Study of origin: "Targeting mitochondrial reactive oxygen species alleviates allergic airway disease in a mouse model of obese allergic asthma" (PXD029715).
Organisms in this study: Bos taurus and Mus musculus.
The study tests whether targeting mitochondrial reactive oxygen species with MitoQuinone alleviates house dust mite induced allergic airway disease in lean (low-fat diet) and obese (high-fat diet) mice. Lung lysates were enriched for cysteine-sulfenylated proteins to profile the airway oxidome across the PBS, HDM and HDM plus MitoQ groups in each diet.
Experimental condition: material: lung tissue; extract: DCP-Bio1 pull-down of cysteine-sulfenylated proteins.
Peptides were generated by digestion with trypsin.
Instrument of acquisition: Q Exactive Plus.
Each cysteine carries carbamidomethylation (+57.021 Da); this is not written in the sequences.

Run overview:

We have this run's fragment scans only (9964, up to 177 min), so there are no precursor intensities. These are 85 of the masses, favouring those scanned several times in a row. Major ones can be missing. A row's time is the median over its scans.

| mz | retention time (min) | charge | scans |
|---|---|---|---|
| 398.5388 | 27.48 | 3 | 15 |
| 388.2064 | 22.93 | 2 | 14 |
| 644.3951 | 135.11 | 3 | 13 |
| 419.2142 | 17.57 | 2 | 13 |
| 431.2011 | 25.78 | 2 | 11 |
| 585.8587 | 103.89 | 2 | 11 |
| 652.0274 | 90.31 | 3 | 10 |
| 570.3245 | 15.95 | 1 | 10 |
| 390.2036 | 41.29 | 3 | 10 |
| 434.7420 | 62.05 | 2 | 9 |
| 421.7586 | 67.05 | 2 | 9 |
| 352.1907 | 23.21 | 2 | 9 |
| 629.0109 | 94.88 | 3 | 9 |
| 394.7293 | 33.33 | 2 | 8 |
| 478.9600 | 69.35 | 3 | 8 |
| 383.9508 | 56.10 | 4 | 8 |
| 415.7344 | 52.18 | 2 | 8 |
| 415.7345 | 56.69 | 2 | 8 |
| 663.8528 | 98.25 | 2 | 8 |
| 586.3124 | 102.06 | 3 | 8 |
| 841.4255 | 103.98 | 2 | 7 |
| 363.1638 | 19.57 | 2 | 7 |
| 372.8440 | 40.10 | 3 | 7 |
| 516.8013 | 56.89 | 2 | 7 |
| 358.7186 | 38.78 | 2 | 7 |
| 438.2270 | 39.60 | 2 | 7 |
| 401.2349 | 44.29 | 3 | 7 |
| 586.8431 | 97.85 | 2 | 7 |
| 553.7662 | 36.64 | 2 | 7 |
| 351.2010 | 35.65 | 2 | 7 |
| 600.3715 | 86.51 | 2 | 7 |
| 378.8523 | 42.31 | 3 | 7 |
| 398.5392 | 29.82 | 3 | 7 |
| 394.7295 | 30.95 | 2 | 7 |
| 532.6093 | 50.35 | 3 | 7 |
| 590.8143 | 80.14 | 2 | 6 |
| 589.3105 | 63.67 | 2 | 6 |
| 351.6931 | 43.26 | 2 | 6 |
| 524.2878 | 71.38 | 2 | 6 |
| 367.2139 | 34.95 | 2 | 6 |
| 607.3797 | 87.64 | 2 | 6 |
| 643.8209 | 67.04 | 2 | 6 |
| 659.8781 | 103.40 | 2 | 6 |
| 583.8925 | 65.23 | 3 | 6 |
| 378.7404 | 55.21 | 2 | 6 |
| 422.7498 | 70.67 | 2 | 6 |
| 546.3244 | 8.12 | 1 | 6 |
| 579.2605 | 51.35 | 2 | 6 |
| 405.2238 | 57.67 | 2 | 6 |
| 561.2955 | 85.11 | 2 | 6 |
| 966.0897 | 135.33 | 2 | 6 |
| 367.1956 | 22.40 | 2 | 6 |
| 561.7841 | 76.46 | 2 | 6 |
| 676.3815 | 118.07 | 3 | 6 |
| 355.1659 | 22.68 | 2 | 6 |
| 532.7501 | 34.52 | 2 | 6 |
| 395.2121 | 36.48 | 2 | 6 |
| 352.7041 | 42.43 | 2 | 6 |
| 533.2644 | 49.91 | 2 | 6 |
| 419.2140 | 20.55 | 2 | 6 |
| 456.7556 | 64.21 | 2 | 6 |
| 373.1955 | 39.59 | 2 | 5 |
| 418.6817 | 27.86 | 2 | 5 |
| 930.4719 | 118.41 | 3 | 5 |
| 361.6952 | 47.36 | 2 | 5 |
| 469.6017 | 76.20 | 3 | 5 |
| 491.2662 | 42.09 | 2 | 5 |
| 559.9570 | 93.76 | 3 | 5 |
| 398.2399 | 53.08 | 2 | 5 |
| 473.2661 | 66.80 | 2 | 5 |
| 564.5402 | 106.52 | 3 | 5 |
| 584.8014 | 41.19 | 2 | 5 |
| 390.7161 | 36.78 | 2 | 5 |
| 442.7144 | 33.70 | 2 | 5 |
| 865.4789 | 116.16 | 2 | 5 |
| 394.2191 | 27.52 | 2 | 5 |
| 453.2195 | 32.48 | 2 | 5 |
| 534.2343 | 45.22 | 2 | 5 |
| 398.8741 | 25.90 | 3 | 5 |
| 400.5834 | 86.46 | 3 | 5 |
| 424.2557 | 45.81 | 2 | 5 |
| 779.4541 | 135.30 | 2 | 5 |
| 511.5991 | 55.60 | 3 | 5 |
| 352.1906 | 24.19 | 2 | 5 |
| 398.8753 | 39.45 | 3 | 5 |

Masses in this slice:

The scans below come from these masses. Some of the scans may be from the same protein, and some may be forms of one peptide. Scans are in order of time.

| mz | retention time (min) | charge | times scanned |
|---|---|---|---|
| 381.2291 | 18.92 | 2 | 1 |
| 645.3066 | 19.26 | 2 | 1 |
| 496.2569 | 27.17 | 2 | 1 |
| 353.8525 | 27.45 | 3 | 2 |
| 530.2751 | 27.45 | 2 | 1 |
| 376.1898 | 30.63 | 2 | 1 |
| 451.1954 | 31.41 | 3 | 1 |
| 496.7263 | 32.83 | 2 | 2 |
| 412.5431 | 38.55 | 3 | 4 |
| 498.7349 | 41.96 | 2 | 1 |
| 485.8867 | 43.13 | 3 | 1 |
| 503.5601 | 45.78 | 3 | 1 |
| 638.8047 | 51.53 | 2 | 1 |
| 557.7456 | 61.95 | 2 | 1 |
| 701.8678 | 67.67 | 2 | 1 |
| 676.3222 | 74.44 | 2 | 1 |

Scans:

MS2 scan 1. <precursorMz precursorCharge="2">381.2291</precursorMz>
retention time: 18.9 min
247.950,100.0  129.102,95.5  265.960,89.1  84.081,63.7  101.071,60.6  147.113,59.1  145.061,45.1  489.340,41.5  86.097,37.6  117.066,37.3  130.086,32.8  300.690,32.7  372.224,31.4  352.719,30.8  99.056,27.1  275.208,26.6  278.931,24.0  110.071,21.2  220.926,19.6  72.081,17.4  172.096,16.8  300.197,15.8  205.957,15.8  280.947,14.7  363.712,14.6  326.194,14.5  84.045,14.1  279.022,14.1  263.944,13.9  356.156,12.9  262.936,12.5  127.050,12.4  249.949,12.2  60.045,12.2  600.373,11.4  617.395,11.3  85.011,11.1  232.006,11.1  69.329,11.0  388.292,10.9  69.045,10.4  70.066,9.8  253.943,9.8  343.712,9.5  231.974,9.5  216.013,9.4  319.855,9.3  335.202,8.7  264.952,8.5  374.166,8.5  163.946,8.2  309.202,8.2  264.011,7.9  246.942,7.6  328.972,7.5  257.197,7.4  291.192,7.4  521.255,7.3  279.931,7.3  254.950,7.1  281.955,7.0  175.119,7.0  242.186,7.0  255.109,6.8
Candidate: GSQTIKK, strong, 95%
From: Integrin beta-1 (Itgb1, P09055)
Interpreted peaks:
  60.045 imm S
  84.045 imm Q-17
  84.081 imm K-17
  86.097 imm L/I
  101.071 imm Q
  117.066 a2
  127.050 b2-18
  129.102 y1-18
  130.086 y1-17
  145.061 b2
  147.113 y1
  255.109 b3-18
  257.197 y2-18
  275.208 y2
  300.197 y5-18^2+
  300.690 y5-17^2+
  309.202 y5^2+
  343.712 y6-18^2+
  352.719 y6^2+
  356.156 b4-18
  372.224 precursor-18^2+
  374.166 b4
  388.292 y3
  489.340 y4
  600.373 y5-17
  617.395 y5

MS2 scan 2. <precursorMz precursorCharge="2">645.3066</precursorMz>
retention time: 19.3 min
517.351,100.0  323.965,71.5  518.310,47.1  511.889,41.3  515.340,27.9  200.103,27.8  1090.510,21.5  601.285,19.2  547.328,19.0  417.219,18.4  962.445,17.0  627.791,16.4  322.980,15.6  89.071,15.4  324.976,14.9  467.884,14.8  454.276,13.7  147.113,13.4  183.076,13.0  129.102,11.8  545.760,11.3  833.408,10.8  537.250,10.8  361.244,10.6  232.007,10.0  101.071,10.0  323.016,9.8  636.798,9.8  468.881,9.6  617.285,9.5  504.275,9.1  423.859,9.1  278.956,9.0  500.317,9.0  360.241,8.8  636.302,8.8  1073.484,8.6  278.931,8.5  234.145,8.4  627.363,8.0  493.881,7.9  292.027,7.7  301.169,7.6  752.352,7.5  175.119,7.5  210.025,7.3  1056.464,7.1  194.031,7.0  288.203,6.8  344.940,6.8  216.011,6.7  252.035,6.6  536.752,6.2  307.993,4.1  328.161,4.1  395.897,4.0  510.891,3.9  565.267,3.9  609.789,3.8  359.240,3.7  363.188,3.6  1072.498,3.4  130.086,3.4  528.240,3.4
Candidate: AQQEAERENSK, very strong, 99%
From: LIM domain only 7 (Lmo7, A0AAQ4VMW3)
Interpreted peaks:
  101.071 imm Q
  129.102 y1-18
  130.086 y1-17
  147.113 y1
  183.076 b2-17
  200.103 b2
  234.145 y2
  328.161 b3
  528.240 b5
  536.752 y9-18^2+
  537.250 y9-17^2+
  545.760 y9^2+
  609.789 y10^2+
  636.302 precursor-18^2+
  636.798 precursor-17^2+
  833.408 y7
  962.445 y8
  1056.464 b9
  1072.498 y9-18
  1073.484 y9-17
  1090.510 y9

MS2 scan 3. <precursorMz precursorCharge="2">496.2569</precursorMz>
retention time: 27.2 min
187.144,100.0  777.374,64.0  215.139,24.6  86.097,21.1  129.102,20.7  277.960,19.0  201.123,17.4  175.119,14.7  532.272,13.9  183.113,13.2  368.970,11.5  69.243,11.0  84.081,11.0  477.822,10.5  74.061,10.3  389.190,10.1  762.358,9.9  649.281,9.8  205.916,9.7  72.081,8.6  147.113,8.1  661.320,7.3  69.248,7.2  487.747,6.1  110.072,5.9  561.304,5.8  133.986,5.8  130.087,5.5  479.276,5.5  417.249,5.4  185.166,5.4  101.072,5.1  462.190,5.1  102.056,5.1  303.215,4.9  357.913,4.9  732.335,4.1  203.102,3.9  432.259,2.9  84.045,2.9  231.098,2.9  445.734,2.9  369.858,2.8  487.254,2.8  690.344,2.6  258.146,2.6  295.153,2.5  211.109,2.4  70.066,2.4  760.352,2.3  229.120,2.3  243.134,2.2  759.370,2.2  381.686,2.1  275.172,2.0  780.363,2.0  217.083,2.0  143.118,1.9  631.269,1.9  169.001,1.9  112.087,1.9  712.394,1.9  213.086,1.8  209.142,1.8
Candidate: TISEEERK, moderate, 80%; or TLSEEERK, very weak, 20%
The I/L forms fit the peaks equally well.
From: Myosin light chain kinase, smooth muscle (Mylk, Q6PDN3) (or a close relative)
Interpreted peaks (first sequence):
  74.061 a1
  84.045 imm E-18
  84.081 imm K-17
  86.097 imm L/I
  102.056 imm E
  112.087 imm R-17
  129.102 y1-18
  130.087 y1-17
  147.113 y1
  183.113 IS-18 internal
  187.144 a2
  201.123 IS internal
  215.139 b2
  217.083 SE internal
  303.215 y2
  389.190 y6^2+
  432.259 y3
  445.734 y7^2+
  487.254 precursor-18^2+
  487.747 precursor-17^2+
  561.304 y4
  690.344 y5
  759.370 y6-18
  760.352 y6-17
  777.374 y6

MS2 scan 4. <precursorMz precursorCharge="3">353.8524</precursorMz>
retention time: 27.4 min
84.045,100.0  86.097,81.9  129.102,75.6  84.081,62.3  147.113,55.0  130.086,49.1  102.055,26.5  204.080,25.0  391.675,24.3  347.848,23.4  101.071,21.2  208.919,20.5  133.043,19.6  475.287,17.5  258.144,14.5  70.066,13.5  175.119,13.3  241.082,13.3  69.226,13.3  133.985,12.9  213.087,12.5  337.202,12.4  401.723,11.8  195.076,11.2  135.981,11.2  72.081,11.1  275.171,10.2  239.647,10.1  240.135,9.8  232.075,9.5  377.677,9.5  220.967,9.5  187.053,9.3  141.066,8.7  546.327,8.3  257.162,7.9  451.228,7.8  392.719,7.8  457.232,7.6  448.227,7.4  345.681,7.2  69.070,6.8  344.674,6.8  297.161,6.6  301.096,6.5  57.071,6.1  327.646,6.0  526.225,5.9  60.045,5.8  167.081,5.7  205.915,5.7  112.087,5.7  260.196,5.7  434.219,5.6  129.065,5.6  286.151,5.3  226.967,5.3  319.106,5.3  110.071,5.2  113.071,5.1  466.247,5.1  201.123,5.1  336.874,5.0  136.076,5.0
Candidate: QEEREQIK, very strong, 99%
From: Keratin, type II cytoskeletal 7 (Krt7, Q9DCV7) (or a close relative)
Interpreted peaks:
  84.045 imm E-18
  84.081 imm K-17
  86.097 imm L/I
  101.071 a1
  102.055 imm E
  112.087 imm R-17
  129.102 y1-18
  130.086 y1-17
  147.113 y1
  241.082 b2-17
  260.196 y2
  327.646 b5-18^2+
  337.202 y5^2+
  347.848 precursor-18^3+
  391.675 b6-18^2+
  392.719 y6-18^2+
  401.723 y6^2+
  466.247 y7^2+
  526.225 b4-17

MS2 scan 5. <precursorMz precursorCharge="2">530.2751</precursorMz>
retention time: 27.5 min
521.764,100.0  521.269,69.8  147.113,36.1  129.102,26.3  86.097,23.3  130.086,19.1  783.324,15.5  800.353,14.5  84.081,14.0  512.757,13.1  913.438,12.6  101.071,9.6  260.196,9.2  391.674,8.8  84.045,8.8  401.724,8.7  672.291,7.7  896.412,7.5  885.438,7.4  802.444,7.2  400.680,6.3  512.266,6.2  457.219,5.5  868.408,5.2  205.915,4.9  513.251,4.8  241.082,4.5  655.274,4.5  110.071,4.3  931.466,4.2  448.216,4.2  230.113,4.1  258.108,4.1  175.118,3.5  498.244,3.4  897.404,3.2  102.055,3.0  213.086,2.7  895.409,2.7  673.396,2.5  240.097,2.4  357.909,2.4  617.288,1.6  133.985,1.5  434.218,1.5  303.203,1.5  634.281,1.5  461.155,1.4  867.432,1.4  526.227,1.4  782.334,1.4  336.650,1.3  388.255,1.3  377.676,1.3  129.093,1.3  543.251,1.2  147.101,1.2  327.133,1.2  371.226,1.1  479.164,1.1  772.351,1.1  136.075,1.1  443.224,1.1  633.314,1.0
Same neutral mass as scan 4, at another charge and at about the same time. The peaks in common include that scan's y1, y2 and y6^2+.
Candidate: QEEREQIK, very strong, 99%
From: Keratin, type II cytoskeletal 7 (Krt7, Q9DCV7) (or a close relative)
Interpreted peaks:
  84.045 imm E-18
  84.081 imm K-17
  86.097 imm L/I
  101.071 a1
  102.055 imm E
  129.102 y1-18
  130.086 y1-17
  147.113 y1
  230.113 a2
  240.097 b2-18
  241.082 b2-17
  258.108 b2
  260.196 y2
  336.650 b5^2+
  371.226 y3-17
  388.255 y3
  391.674 b6-18^2+
  400.680 b6^2+
  401.724 y6^2+
  448.216 b7-18^2+
  457.219 b7^2+
  521.269 precursor-18^2+
  521.764 precursor-17^2+
  526.227 b4-17
  543.251 b4
  672.291 b5
  673.396 y5
  772.351 a6
  782.334 b6-18
  783.324 b6-17
  800.353 b6
  802.444 y6
  885.438 a7
  896.412 b7-17
  913.438 b7

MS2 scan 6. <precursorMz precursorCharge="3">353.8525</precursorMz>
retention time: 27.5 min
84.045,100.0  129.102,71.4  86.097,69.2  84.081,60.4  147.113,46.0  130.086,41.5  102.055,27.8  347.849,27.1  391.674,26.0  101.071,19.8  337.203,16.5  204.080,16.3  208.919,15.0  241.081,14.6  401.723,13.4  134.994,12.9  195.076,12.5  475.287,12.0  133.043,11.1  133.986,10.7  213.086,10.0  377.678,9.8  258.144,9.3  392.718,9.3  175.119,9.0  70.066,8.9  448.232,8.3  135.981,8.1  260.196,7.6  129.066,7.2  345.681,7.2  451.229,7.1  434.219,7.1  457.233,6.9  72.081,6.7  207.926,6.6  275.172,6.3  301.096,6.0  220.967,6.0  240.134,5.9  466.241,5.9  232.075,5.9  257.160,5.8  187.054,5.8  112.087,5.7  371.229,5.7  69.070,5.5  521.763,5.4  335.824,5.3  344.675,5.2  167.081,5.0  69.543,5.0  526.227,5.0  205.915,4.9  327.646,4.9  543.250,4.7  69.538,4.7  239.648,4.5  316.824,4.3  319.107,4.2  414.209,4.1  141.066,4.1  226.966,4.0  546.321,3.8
Same neutral mass as scan 5, at another charge and at about the same time. Shared peaks include scan 5's b4, y1, y2 and y6^2+.
Candidate: QEEREQIK, very strong, 99%
From: Keratin, type II cytoskeletal 7 (Krt7, Q9DCV7) (or a close relative)
Interpreted peaks:
  84.045 imm E-18
  84.081 imm K-17
  86.097 imm L/I
  101.071 a1
  102.055 imm E
  112.087 imm R-17
  129.102 y1-18
  130.086 y1-17
  147.113 y1
  241.081 b2-17
  260.196 y2
  327.646 b5-18^2+
  337.203 y5^2+
  347.849 precursor-18^3+
  371.229 y3-17
  391.674 b6-18^2+
  392.718 y6-18^2+
  401.723 y6^2+
  414.209 REQ internal
  466.241 y7^2+
  526.227 b4-17
  543.250 b4

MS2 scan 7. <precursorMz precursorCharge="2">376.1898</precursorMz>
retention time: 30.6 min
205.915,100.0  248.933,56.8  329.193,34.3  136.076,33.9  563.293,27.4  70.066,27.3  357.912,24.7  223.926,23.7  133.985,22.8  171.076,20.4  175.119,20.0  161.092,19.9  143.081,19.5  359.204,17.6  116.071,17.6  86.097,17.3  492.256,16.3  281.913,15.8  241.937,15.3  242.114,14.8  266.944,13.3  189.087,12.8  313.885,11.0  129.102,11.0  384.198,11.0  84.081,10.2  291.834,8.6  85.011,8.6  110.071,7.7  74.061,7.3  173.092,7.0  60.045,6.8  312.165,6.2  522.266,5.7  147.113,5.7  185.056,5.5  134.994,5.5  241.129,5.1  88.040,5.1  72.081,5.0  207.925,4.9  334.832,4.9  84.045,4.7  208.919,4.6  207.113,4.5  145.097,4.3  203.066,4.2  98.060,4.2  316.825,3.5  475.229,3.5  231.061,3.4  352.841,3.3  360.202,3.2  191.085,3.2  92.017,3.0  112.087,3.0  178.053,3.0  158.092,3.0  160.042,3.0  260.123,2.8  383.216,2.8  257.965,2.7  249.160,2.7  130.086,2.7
Candidate: STAYPGR, strong, 90%
From: Keratin, type II cytoskeletal 7 (Krt7, Q9DCV7) (or a close relative)
Interpreted peaks:
  60.045 a1
  70.066 imm P
  74.061 imm T
  112.087 imm R-17
  136.076 imm Y
  158.092 y1-17
  161.092 a2
  171.076 b2-18
  175.119 y1
  189.087 b2
  242.114 b3-18
  260.123 b3
  312.165 y3-17
  329.193 y3
  475.229 y4-17
  492.256 y4
  563.293 y5

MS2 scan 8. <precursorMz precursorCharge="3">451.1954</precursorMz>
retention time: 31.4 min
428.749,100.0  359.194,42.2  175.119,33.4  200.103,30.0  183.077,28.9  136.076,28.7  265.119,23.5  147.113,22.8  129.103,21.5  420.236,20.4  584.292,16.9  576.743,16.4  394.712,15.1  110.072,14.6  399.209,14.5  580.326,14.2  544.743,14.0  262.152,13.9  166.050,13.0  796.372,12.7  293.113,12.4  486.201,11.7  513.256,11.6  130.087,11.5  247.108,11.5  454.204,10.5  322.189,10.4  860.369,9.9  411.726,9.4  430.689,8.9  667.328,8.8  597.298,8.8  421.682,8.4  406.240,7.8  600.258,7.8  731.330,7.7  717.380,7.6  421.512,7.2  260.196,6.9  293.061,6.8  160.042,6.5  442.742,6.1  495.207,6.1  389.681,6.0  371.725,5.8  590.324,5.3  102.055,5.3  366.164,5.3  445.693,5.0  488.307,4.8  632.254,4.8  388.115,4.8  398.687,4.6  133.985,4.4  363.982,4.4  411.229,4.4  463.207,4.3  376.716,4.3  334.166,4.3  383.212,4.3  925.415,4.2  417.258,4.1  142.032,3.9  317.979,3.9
Candidate: AQYEEM[+15.9949]ANHSR, very strong, 99%
From: Keratin, type II cytoskeletal 7 (Krt7, Q9DCV7) (or a close relative)
Interpreted peaks:
  102.055 imm E
  110.072 imm H
  136.076 imm Y
  175.119 y1
  183.077 b2-17
  200.103 b2
  262.152 y2
  334.166 y6-64^2+
  366.164 y6^2+
  398.687 y7-64^2+
  399.209 y3
  421.682 y7-18^2+
  430.689 y7^2+
  463.207 y8-64^2+
  486.201 y8-18^2+
  495.207 y8^2+
  513.256 y4
  544.743 y9-64^2+
  576.743 y9^2+
  584.292 y5
  632.254 y10-17^2+
  667.328 y6-64
  731.330 y6
  796.372 y7-64
  860.369 y7
  925.415 y8-64

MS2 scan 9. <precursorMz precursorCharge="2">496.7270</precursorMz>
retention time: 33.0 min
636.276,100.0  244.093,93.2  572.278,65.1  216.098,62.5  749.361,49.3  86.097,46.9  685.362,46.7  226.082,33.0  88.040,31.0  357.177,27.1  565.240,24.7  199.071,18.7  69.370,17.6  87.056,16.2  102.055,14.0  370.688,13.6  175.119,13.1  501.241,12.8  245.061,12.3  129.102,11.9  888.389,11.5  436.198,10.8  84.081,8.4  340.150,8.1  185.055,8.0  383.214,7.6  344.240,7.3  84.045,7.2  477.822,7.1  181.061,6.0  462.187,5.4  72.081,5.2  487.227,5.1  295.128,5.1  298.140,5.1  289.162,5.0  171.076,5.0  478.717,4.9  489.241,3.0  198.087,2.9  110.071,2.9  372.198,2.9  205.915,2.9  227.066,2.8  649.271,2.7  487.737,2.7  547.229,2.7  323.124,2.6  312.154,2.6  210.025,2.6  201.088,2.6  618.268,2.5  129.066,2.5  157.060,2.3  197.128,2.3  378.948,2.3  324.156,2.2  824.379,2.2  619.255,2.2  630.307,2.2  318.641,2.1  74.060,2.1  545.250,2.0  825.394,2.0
Candidate: NEIAEM[+15.9949]NR, very strong, 99%
From: Keratin, type II cytoskeletal 7 (Krt7, Q9DCV7) (or a close relative)
Interpreted peaks:
  84.045 imm E-18
  86.097 imm L/I
  87.056 a1
  102.055 imm E
  175.119 y1
  201.088 AE internal
  216.098 a2
  226.082 b2-18
  227.066 b2-17
  244.093 b2
  289.162 y2
  318.641 y5^2+
  340.150 b3-17
  357.177 b3
  372.198 y3-64
  436.198 y3
  501.241 y4-64
  547.229 y4-18
  565.240 y4
  572.278 y5-64
  618.268 y5-18
  619.255 y5-17
  636.276 y5
  685.362 y6-64
  749.361 y6

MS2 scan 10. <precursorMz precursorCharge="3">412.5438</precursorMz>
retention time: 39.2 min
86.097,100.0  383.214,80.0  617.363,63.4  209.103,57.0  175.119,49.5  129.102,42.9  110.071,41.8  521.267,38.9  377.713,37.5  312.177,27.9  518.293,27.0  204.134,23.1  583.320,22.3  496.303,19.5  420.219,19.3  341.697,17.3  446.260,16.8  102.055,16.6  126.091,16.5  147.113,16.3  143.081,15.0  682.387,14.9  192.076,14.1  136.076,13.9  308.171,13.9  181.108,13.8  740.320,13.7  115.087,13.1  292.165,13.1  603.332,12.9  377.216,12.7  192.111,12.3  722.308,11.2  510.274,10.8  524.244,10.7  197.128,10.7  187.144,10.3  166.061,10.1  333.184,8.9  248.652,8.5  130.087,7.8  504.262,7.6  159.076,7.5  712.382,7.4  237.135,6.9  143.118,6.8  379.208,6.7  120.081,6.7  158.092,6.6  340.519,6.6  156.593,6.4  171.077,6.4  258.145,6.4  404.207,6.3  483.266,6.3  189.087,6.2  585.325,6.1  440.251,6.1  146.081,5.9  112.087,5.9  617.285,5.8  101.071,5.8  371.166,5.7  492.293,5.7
Candidate: AYEM[+15.9949]TKLAHR, moderate, 65%
From: A-type potassium channel modulatory protein DPP6 (Dpp6, Q9Z218), if the peptide is right
Interpreted peaks:
  86.097 imm L/I
  102.055 imm E
  110.071 imm H
  112.087 imm R-17
  136.076 imm Y
  156.593 y2^2+
  158.092 y1-17
  175.119 y1
  192.111 y3^2+
  248.652 y4^2+
  312.177 y2
  383.214 y3
  496.303 y4
  740.320 b6

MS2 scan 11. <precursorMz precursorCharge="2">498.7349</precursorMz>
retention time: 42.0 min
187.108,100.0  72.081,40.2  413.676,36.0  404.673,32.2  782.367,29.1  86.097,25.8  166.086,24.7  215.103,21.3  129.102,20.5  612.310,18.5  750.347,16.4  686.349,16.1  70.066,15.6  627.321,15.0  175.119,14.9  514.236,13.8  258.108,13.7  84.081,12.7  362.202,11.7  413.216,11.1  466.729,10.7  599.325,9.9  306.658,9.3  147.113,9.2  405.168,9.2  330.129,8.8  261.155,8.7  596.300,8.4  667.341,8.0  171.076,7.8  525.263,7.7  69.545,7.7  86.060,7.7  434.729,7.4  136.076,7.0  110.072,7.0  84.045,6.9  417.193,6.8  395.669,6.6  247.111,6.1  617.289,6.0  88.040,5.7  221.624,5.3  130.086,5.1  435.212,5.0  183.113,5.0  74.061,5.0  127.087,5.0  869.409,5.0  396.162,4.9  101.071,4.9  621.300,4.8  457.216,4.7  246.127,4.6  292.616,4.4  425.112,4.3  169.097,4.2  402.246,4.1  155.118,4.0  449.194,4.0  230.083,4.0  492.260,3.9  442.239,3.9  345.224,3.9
Candidate: DVDAAYTNK, very strong, 99%
From: Keratin, type II cytoskeletal 7 (Krt7, Q9DCV7) (or a close relative)
Interpreted peaks:
  72.081 imm V
  74.061 imm T
  84.081 imm K-17
  88.040 a1
  129.102 y1-18
  130.086 y1-17
  136.076 imm Y
  147.113 y1
  187.108 a2
  215.103 b2
  258.108 DAA internal
  261.155 y2
  330.129 b3
  362.202 y3
  525.263 y4
  596.300 y5
  667.341 y6
  782.367 y7

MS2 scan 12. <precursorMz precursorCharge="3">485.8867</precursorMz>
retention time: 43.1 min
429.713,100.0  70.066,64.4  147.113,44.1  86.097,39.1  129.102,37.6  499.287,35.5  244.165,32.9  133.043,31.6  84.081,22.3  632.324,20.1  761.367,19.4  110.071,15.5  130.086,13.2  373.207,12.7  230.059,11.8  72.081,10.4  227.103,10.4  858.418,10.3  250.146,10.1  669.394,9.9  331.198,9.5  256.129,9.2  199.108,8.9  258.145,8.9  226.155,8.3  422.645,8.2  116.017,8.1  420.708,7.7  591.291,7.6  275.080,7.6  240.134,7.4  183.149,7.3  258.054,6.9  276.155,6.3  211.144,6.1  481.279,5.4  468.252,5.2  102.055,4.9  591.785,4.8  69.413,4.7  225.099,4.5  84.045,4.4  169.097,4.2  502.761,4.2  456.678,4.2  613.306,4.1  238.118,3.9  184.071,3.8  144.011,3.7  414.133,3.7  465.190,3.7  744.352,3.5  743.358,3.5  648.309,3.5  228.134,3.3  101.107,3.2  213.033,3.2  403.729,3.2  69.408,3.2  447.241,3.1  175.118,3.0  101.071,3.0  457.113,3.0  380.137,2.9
Candidate: CNCQSHGIPASPK, very strong, 99%
From: Integrin beta-1 (Itgb1, P09055)
Interpreted peaks:
  70.066 imm P
  84.045 imm Q-17
  84.081 imm K-17
  86.097 imm L/I
  101.071 imm Q
  101.107 imm K
  110.071 imm H
  129.102 y1-18
  130.086 y1-17
  133.043 a1
  147.113 y1
  169.097 PA internal
  225.099 SH internal
  226.155 y2-18
  238.118 PAS-18 internal
  244.165 y2
  250.146 y5^2+
  256.129 PAS internal
  258.054 b2-17
  275.080 b2
  331.198 y3
  403.729 y8^2+
  414.133 b7-17^2+
  422.645 b7^2+
  447.241 y9^2+
  481.279 y5-18
  499.287 y5
  502.761 y10-17^2+
  591.291 y11^2+
  648.309 y12^2+
  669.394 y7
Likely interfering peptide: LPEGTTPEK (2+, m/z 486.26): b2 211.144, y2 276.155, y3 373.207, y6 632.324, y7 761.367, y8 858.418

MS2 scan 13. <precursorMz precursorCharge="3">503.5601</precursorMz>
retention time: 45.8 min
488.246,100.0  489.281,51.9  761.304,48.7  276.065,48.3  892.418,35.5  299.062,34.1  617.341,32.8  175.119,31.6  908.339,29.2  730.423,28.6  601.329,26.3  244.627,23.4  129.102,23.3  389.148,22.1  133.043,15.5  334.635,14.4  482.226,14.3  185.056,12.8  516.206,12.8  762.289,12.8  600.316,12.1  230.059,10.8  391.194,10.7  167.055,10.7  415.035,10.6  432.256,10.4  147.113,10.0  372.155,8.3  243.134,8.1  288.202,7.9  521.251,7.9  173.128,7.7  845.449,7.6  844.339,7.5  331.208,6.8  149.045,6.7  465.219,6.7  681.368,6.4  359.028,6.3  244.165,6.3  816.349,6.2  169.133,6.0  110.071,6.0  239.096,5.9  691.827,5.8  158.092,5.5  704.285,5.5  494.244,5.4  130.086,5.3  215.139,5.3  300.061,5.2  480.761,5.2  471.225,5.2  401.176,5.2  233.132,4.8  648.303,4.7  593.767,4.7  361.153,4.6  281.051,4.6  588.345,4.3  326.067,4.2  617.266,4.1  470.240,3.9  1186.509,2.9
Candidate: REDDTSGM[+15.9949]LPTDR, very strong, 99%
From: LIM domain only 7 (Lmo7, A0AAQ4VMW3)
Interpreted peaks:
  158.092 y1-17
  175.119 y1
  244.627 y4^2+
  372.155 b7-18^2+
  391.194 y3
  401.176 b3
  470.240 y4-18
  471.225 y4-17
  482.226 precursor-64^3+
  488.246 y4
  516.206 b4
  601.329 y5
  704.285 b6
  761.304 b7
  844.339 b8-64
  892.418 y8
  908.339 b8

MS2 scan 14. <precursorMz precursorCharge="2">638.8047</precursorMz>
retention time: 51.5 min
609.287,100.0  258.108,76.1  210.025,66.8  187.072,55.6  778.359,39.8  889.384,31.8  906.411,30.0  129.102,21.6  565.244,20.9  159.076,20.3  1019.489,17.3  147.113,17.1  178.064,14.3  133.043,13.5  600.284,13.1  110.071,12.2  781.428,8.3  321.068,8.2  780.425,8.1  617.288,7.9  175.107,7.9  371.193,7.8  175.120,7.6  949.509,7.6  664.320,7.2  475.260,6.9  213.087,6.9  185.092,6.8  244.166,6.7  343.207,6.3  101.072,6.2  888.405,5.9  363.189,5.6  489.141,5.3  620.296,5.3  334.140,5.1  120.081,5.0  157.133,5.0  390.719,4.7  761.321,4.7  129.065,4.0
Candidate: DAALQNVSDSEK, very strong, 99%
From: Periplakin (Ppl, Q9R269)
Interpreted peaks:
  101.072 imm Q
  129.102 y1-18
  147.113 y1
  159.076 a2
  187.072 b2
  258.108 b3
  363.189 y3
  371.193 b4
  565.244 y5
  664.320 y6
  761.321 y7-17
  778.359 y7
  888.405 y8-18
  889.384 y8-17
  906.411 y8
  1019.489 y9

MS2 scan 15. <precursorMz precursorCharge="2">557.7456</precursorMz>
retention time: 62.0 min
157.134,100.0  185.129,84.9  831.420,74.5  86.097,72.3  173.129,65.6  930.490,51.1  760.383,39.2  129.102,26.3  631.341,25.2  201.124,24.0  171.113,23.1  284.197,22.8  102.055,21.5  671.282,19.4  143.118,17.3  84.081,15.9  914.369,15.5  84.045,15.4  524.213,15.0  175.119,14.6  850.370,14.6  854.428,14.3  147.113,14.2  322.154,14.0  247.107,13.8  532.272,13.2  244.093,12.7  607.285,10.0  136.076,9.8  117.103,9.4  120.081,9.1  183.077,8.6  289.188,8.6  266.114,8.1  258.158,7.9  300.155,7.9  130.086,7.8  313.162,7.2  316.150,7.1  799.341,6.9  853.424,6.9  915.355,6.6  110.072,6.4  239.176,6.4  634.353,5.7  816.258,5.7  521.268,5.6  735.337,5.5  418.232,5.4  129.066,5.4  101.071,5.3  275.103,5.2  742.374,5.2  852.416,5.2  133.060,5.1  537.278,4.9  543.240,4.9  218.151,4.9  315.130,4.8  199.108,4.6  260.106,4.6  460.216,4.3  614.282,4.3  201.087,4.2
Candidate: SLDQFSDM[+15.9949]R, very strong, 99%
From: LIM domain only 7 (Lmo7, A0AAQ4VMW3)
Interpreted peaks:
  84.045 imm Q-17
  86.097 imm L/I
  101.071 imm Q
  120.081 imm F
  173.129 a2
  175.119 y1
  201.124 b2
  258.158 y2-64
  316.150 b3
  322.154 y2
  460.216 y4-64
  524.213 y4
  607.285 y5-64
  671.282 y5
  799.341 y6
  850.370 y7-64
  914.369 y7

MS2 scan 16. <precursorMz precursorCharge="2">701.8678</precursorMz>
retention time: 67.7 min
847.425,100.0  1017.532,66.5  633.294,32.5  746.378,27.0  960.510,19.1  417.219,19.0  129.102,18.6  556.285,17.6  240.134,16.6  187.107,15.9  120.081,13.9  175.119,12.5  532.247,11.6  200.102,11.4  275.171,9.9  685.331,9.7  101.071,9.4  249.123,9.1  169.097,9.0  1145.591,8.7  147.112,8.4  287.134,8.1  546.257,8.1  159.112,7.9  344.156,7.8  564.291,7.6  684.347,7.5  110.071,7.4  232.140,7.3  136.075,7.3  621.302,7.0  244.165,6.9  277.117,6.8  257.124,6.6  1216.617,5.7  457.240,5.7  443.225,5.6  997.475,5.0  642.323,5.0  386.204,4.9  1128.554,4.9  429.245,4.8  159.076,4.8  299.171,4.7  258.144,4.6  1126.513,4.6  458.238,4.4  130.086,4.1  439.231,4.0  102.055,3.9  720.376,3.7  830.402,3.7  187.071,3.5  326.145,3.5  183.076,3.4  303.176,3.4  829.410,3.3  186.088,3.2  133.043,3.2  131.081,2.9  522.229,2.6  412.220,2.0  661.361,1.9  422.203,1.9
Candidate: VSAQGITLTDNQR, very strong, 99%
From: Tensin-1 (Tns1, E9Q0S6) (or a close relative)
Interpreted peaks:
  101.071 imm Q
  131.081 SA-28 internal
  159.076 SA internal
  159.112 a2
  169.097 b2-18
  175.119 y1
  186.088 QG internal
  187.107 b2
  200.102 AQ internal
  240.134 b3-18
  257.124 AQG internal
  258.144 b3
  287.134 SAQ internal
  299.171 QGI internal
  303.176 y2
  344.156 SAQG internal
  386.204 b4
  417.219 y3
  443.225 b5
  532.247 y4
  564.291 y10-18^2+
  633.294 y5
  746.378 y6
  829.410 y7-18
  830.402 y7-17
  847.425 y7
  960.510 y8
  1017.532 y9
  1128.554 y10-17
  1145.591 y10
  1216.617 y11

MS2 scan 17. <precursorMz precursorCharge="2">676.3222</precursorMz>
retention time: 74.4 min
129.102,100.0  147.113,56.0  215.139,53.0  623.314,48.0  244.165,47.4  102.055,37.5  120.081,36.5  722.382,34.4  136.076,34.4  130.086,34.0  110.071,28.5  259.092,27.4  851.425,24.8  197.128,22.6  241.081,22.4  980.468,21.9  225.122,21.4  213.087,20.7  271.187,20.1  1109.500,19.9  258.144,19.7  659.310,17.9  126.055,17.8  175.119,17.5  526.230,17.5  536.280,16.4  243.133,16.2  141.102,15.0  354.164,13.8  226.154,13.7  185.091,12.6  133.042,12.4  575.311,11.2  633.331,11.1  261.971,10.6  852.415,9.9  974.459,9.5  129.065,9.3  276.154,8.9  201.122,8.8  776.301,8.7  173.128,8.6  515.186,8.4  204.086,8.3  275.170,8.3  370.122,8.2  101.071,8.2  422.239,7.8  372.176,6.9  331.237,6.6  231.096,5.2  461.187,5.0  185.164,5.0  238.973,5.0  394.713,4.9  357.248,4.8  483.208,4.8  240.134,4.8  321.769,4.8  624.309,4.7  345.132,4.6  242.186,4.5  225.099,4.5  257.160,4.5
Candidate: ELEEEVSNFQK, very strong, 99%
From: Septin-11 (Septin11, Q8C1B7)
Interpreted peaks:
  101.071 imm Q
  102.055 a1
  120.081 imm F
  129.102 y1-18
  130.086 y1-17
  147.113 y1
  215.139 a2
  225.122 b2-18
  231.096 EE-28 internal
  241.081 EE-18 internal
  243.133 b2
  257.160 y2-18
  258.144 y2-17
  259.092 EE internal
  275.170 y2
  354.164 b3-18
  372.176 b3
  422.239 y3
  483.208 b4-18
  536.280 y4
  623.314 y5
  722.382 y6
  851.425 y7
  980.468 y8
  1109.500 y9

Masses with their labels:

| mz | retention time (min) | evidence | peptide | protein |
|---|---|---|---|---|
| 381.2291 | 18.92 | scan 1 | GSQTIKK | Itgb1 |
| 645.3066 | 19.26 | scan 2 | AQQEAERENSK | Lmo7 |
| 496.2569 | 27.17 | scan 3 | TISEEERK (I or L uncertain) | Mylk (or a close relative) |
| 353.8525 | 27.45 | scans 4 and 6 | QEEREQIK | Krt7 (or a close relative) |
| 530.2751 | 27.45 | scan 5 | QEEREQIK | Krt7 (or a close relative) |
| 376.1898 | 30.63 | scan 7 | STAYPGR | Krt7 (or a close relative) |
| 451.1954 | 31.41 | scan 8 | AQYEEM[+15.9949]ANHSR | Krt7 (or a close relative) |
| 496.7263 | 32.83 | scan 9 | NEIAEM[+15.9949]NR | Krt7 (or a close relative) |
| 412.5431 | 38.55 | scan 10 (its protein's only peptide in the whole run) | AYEM[+15.9949]TKLAHR (uncertain) | Dpp6, if the peptide is right (rests on one peptide) |
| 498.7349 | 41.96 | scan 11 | DVDAAYTNK | Krt7 (or a close relative) |
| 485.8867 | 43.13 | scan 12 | CNCQSHGIPASPK | Itgb1 |
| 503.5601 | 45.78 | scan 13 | REDDTSGM[+15.9949]LPTDR | Lmo7 |
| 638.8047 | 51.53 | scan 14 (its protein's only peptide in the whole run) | DAALQNVSDSEK | Ppl (rests on one peptide) |
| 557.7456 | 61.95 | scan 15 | SLDQFSDM[+15.9949]R | Lmo7 |
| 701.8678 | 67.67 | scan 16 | VSAQGITLTDNQR | Tns1 (or a close relative) |
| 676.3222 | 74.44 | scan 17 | ELEEEVSNFQK | Septin11 |

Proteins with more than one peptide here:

- Scans 1 and 12: 2 peptides of Integrin beta-1 (Itgb1, P09055). These scans cover residues 85-91 and 464-476 of its 798 residues.
- Scans 2, 13 and 15: 3 peptides of LIM domain only 7 (Lmo7, A0AAQ4VMW3). These scans cover residues 1028-1036, 1271-1281 and 1443-1455 of its 1713 residues.
- Scans 4, 5, 6, 7, 8, 9 and 11: 5 peptides of Keratin, type II cytoskeletal 7 (Krt7, Q9DCV7). These scans cover residues 9-15, 83-90, 194-202, 260-270 and 300-307 of its 457 residues.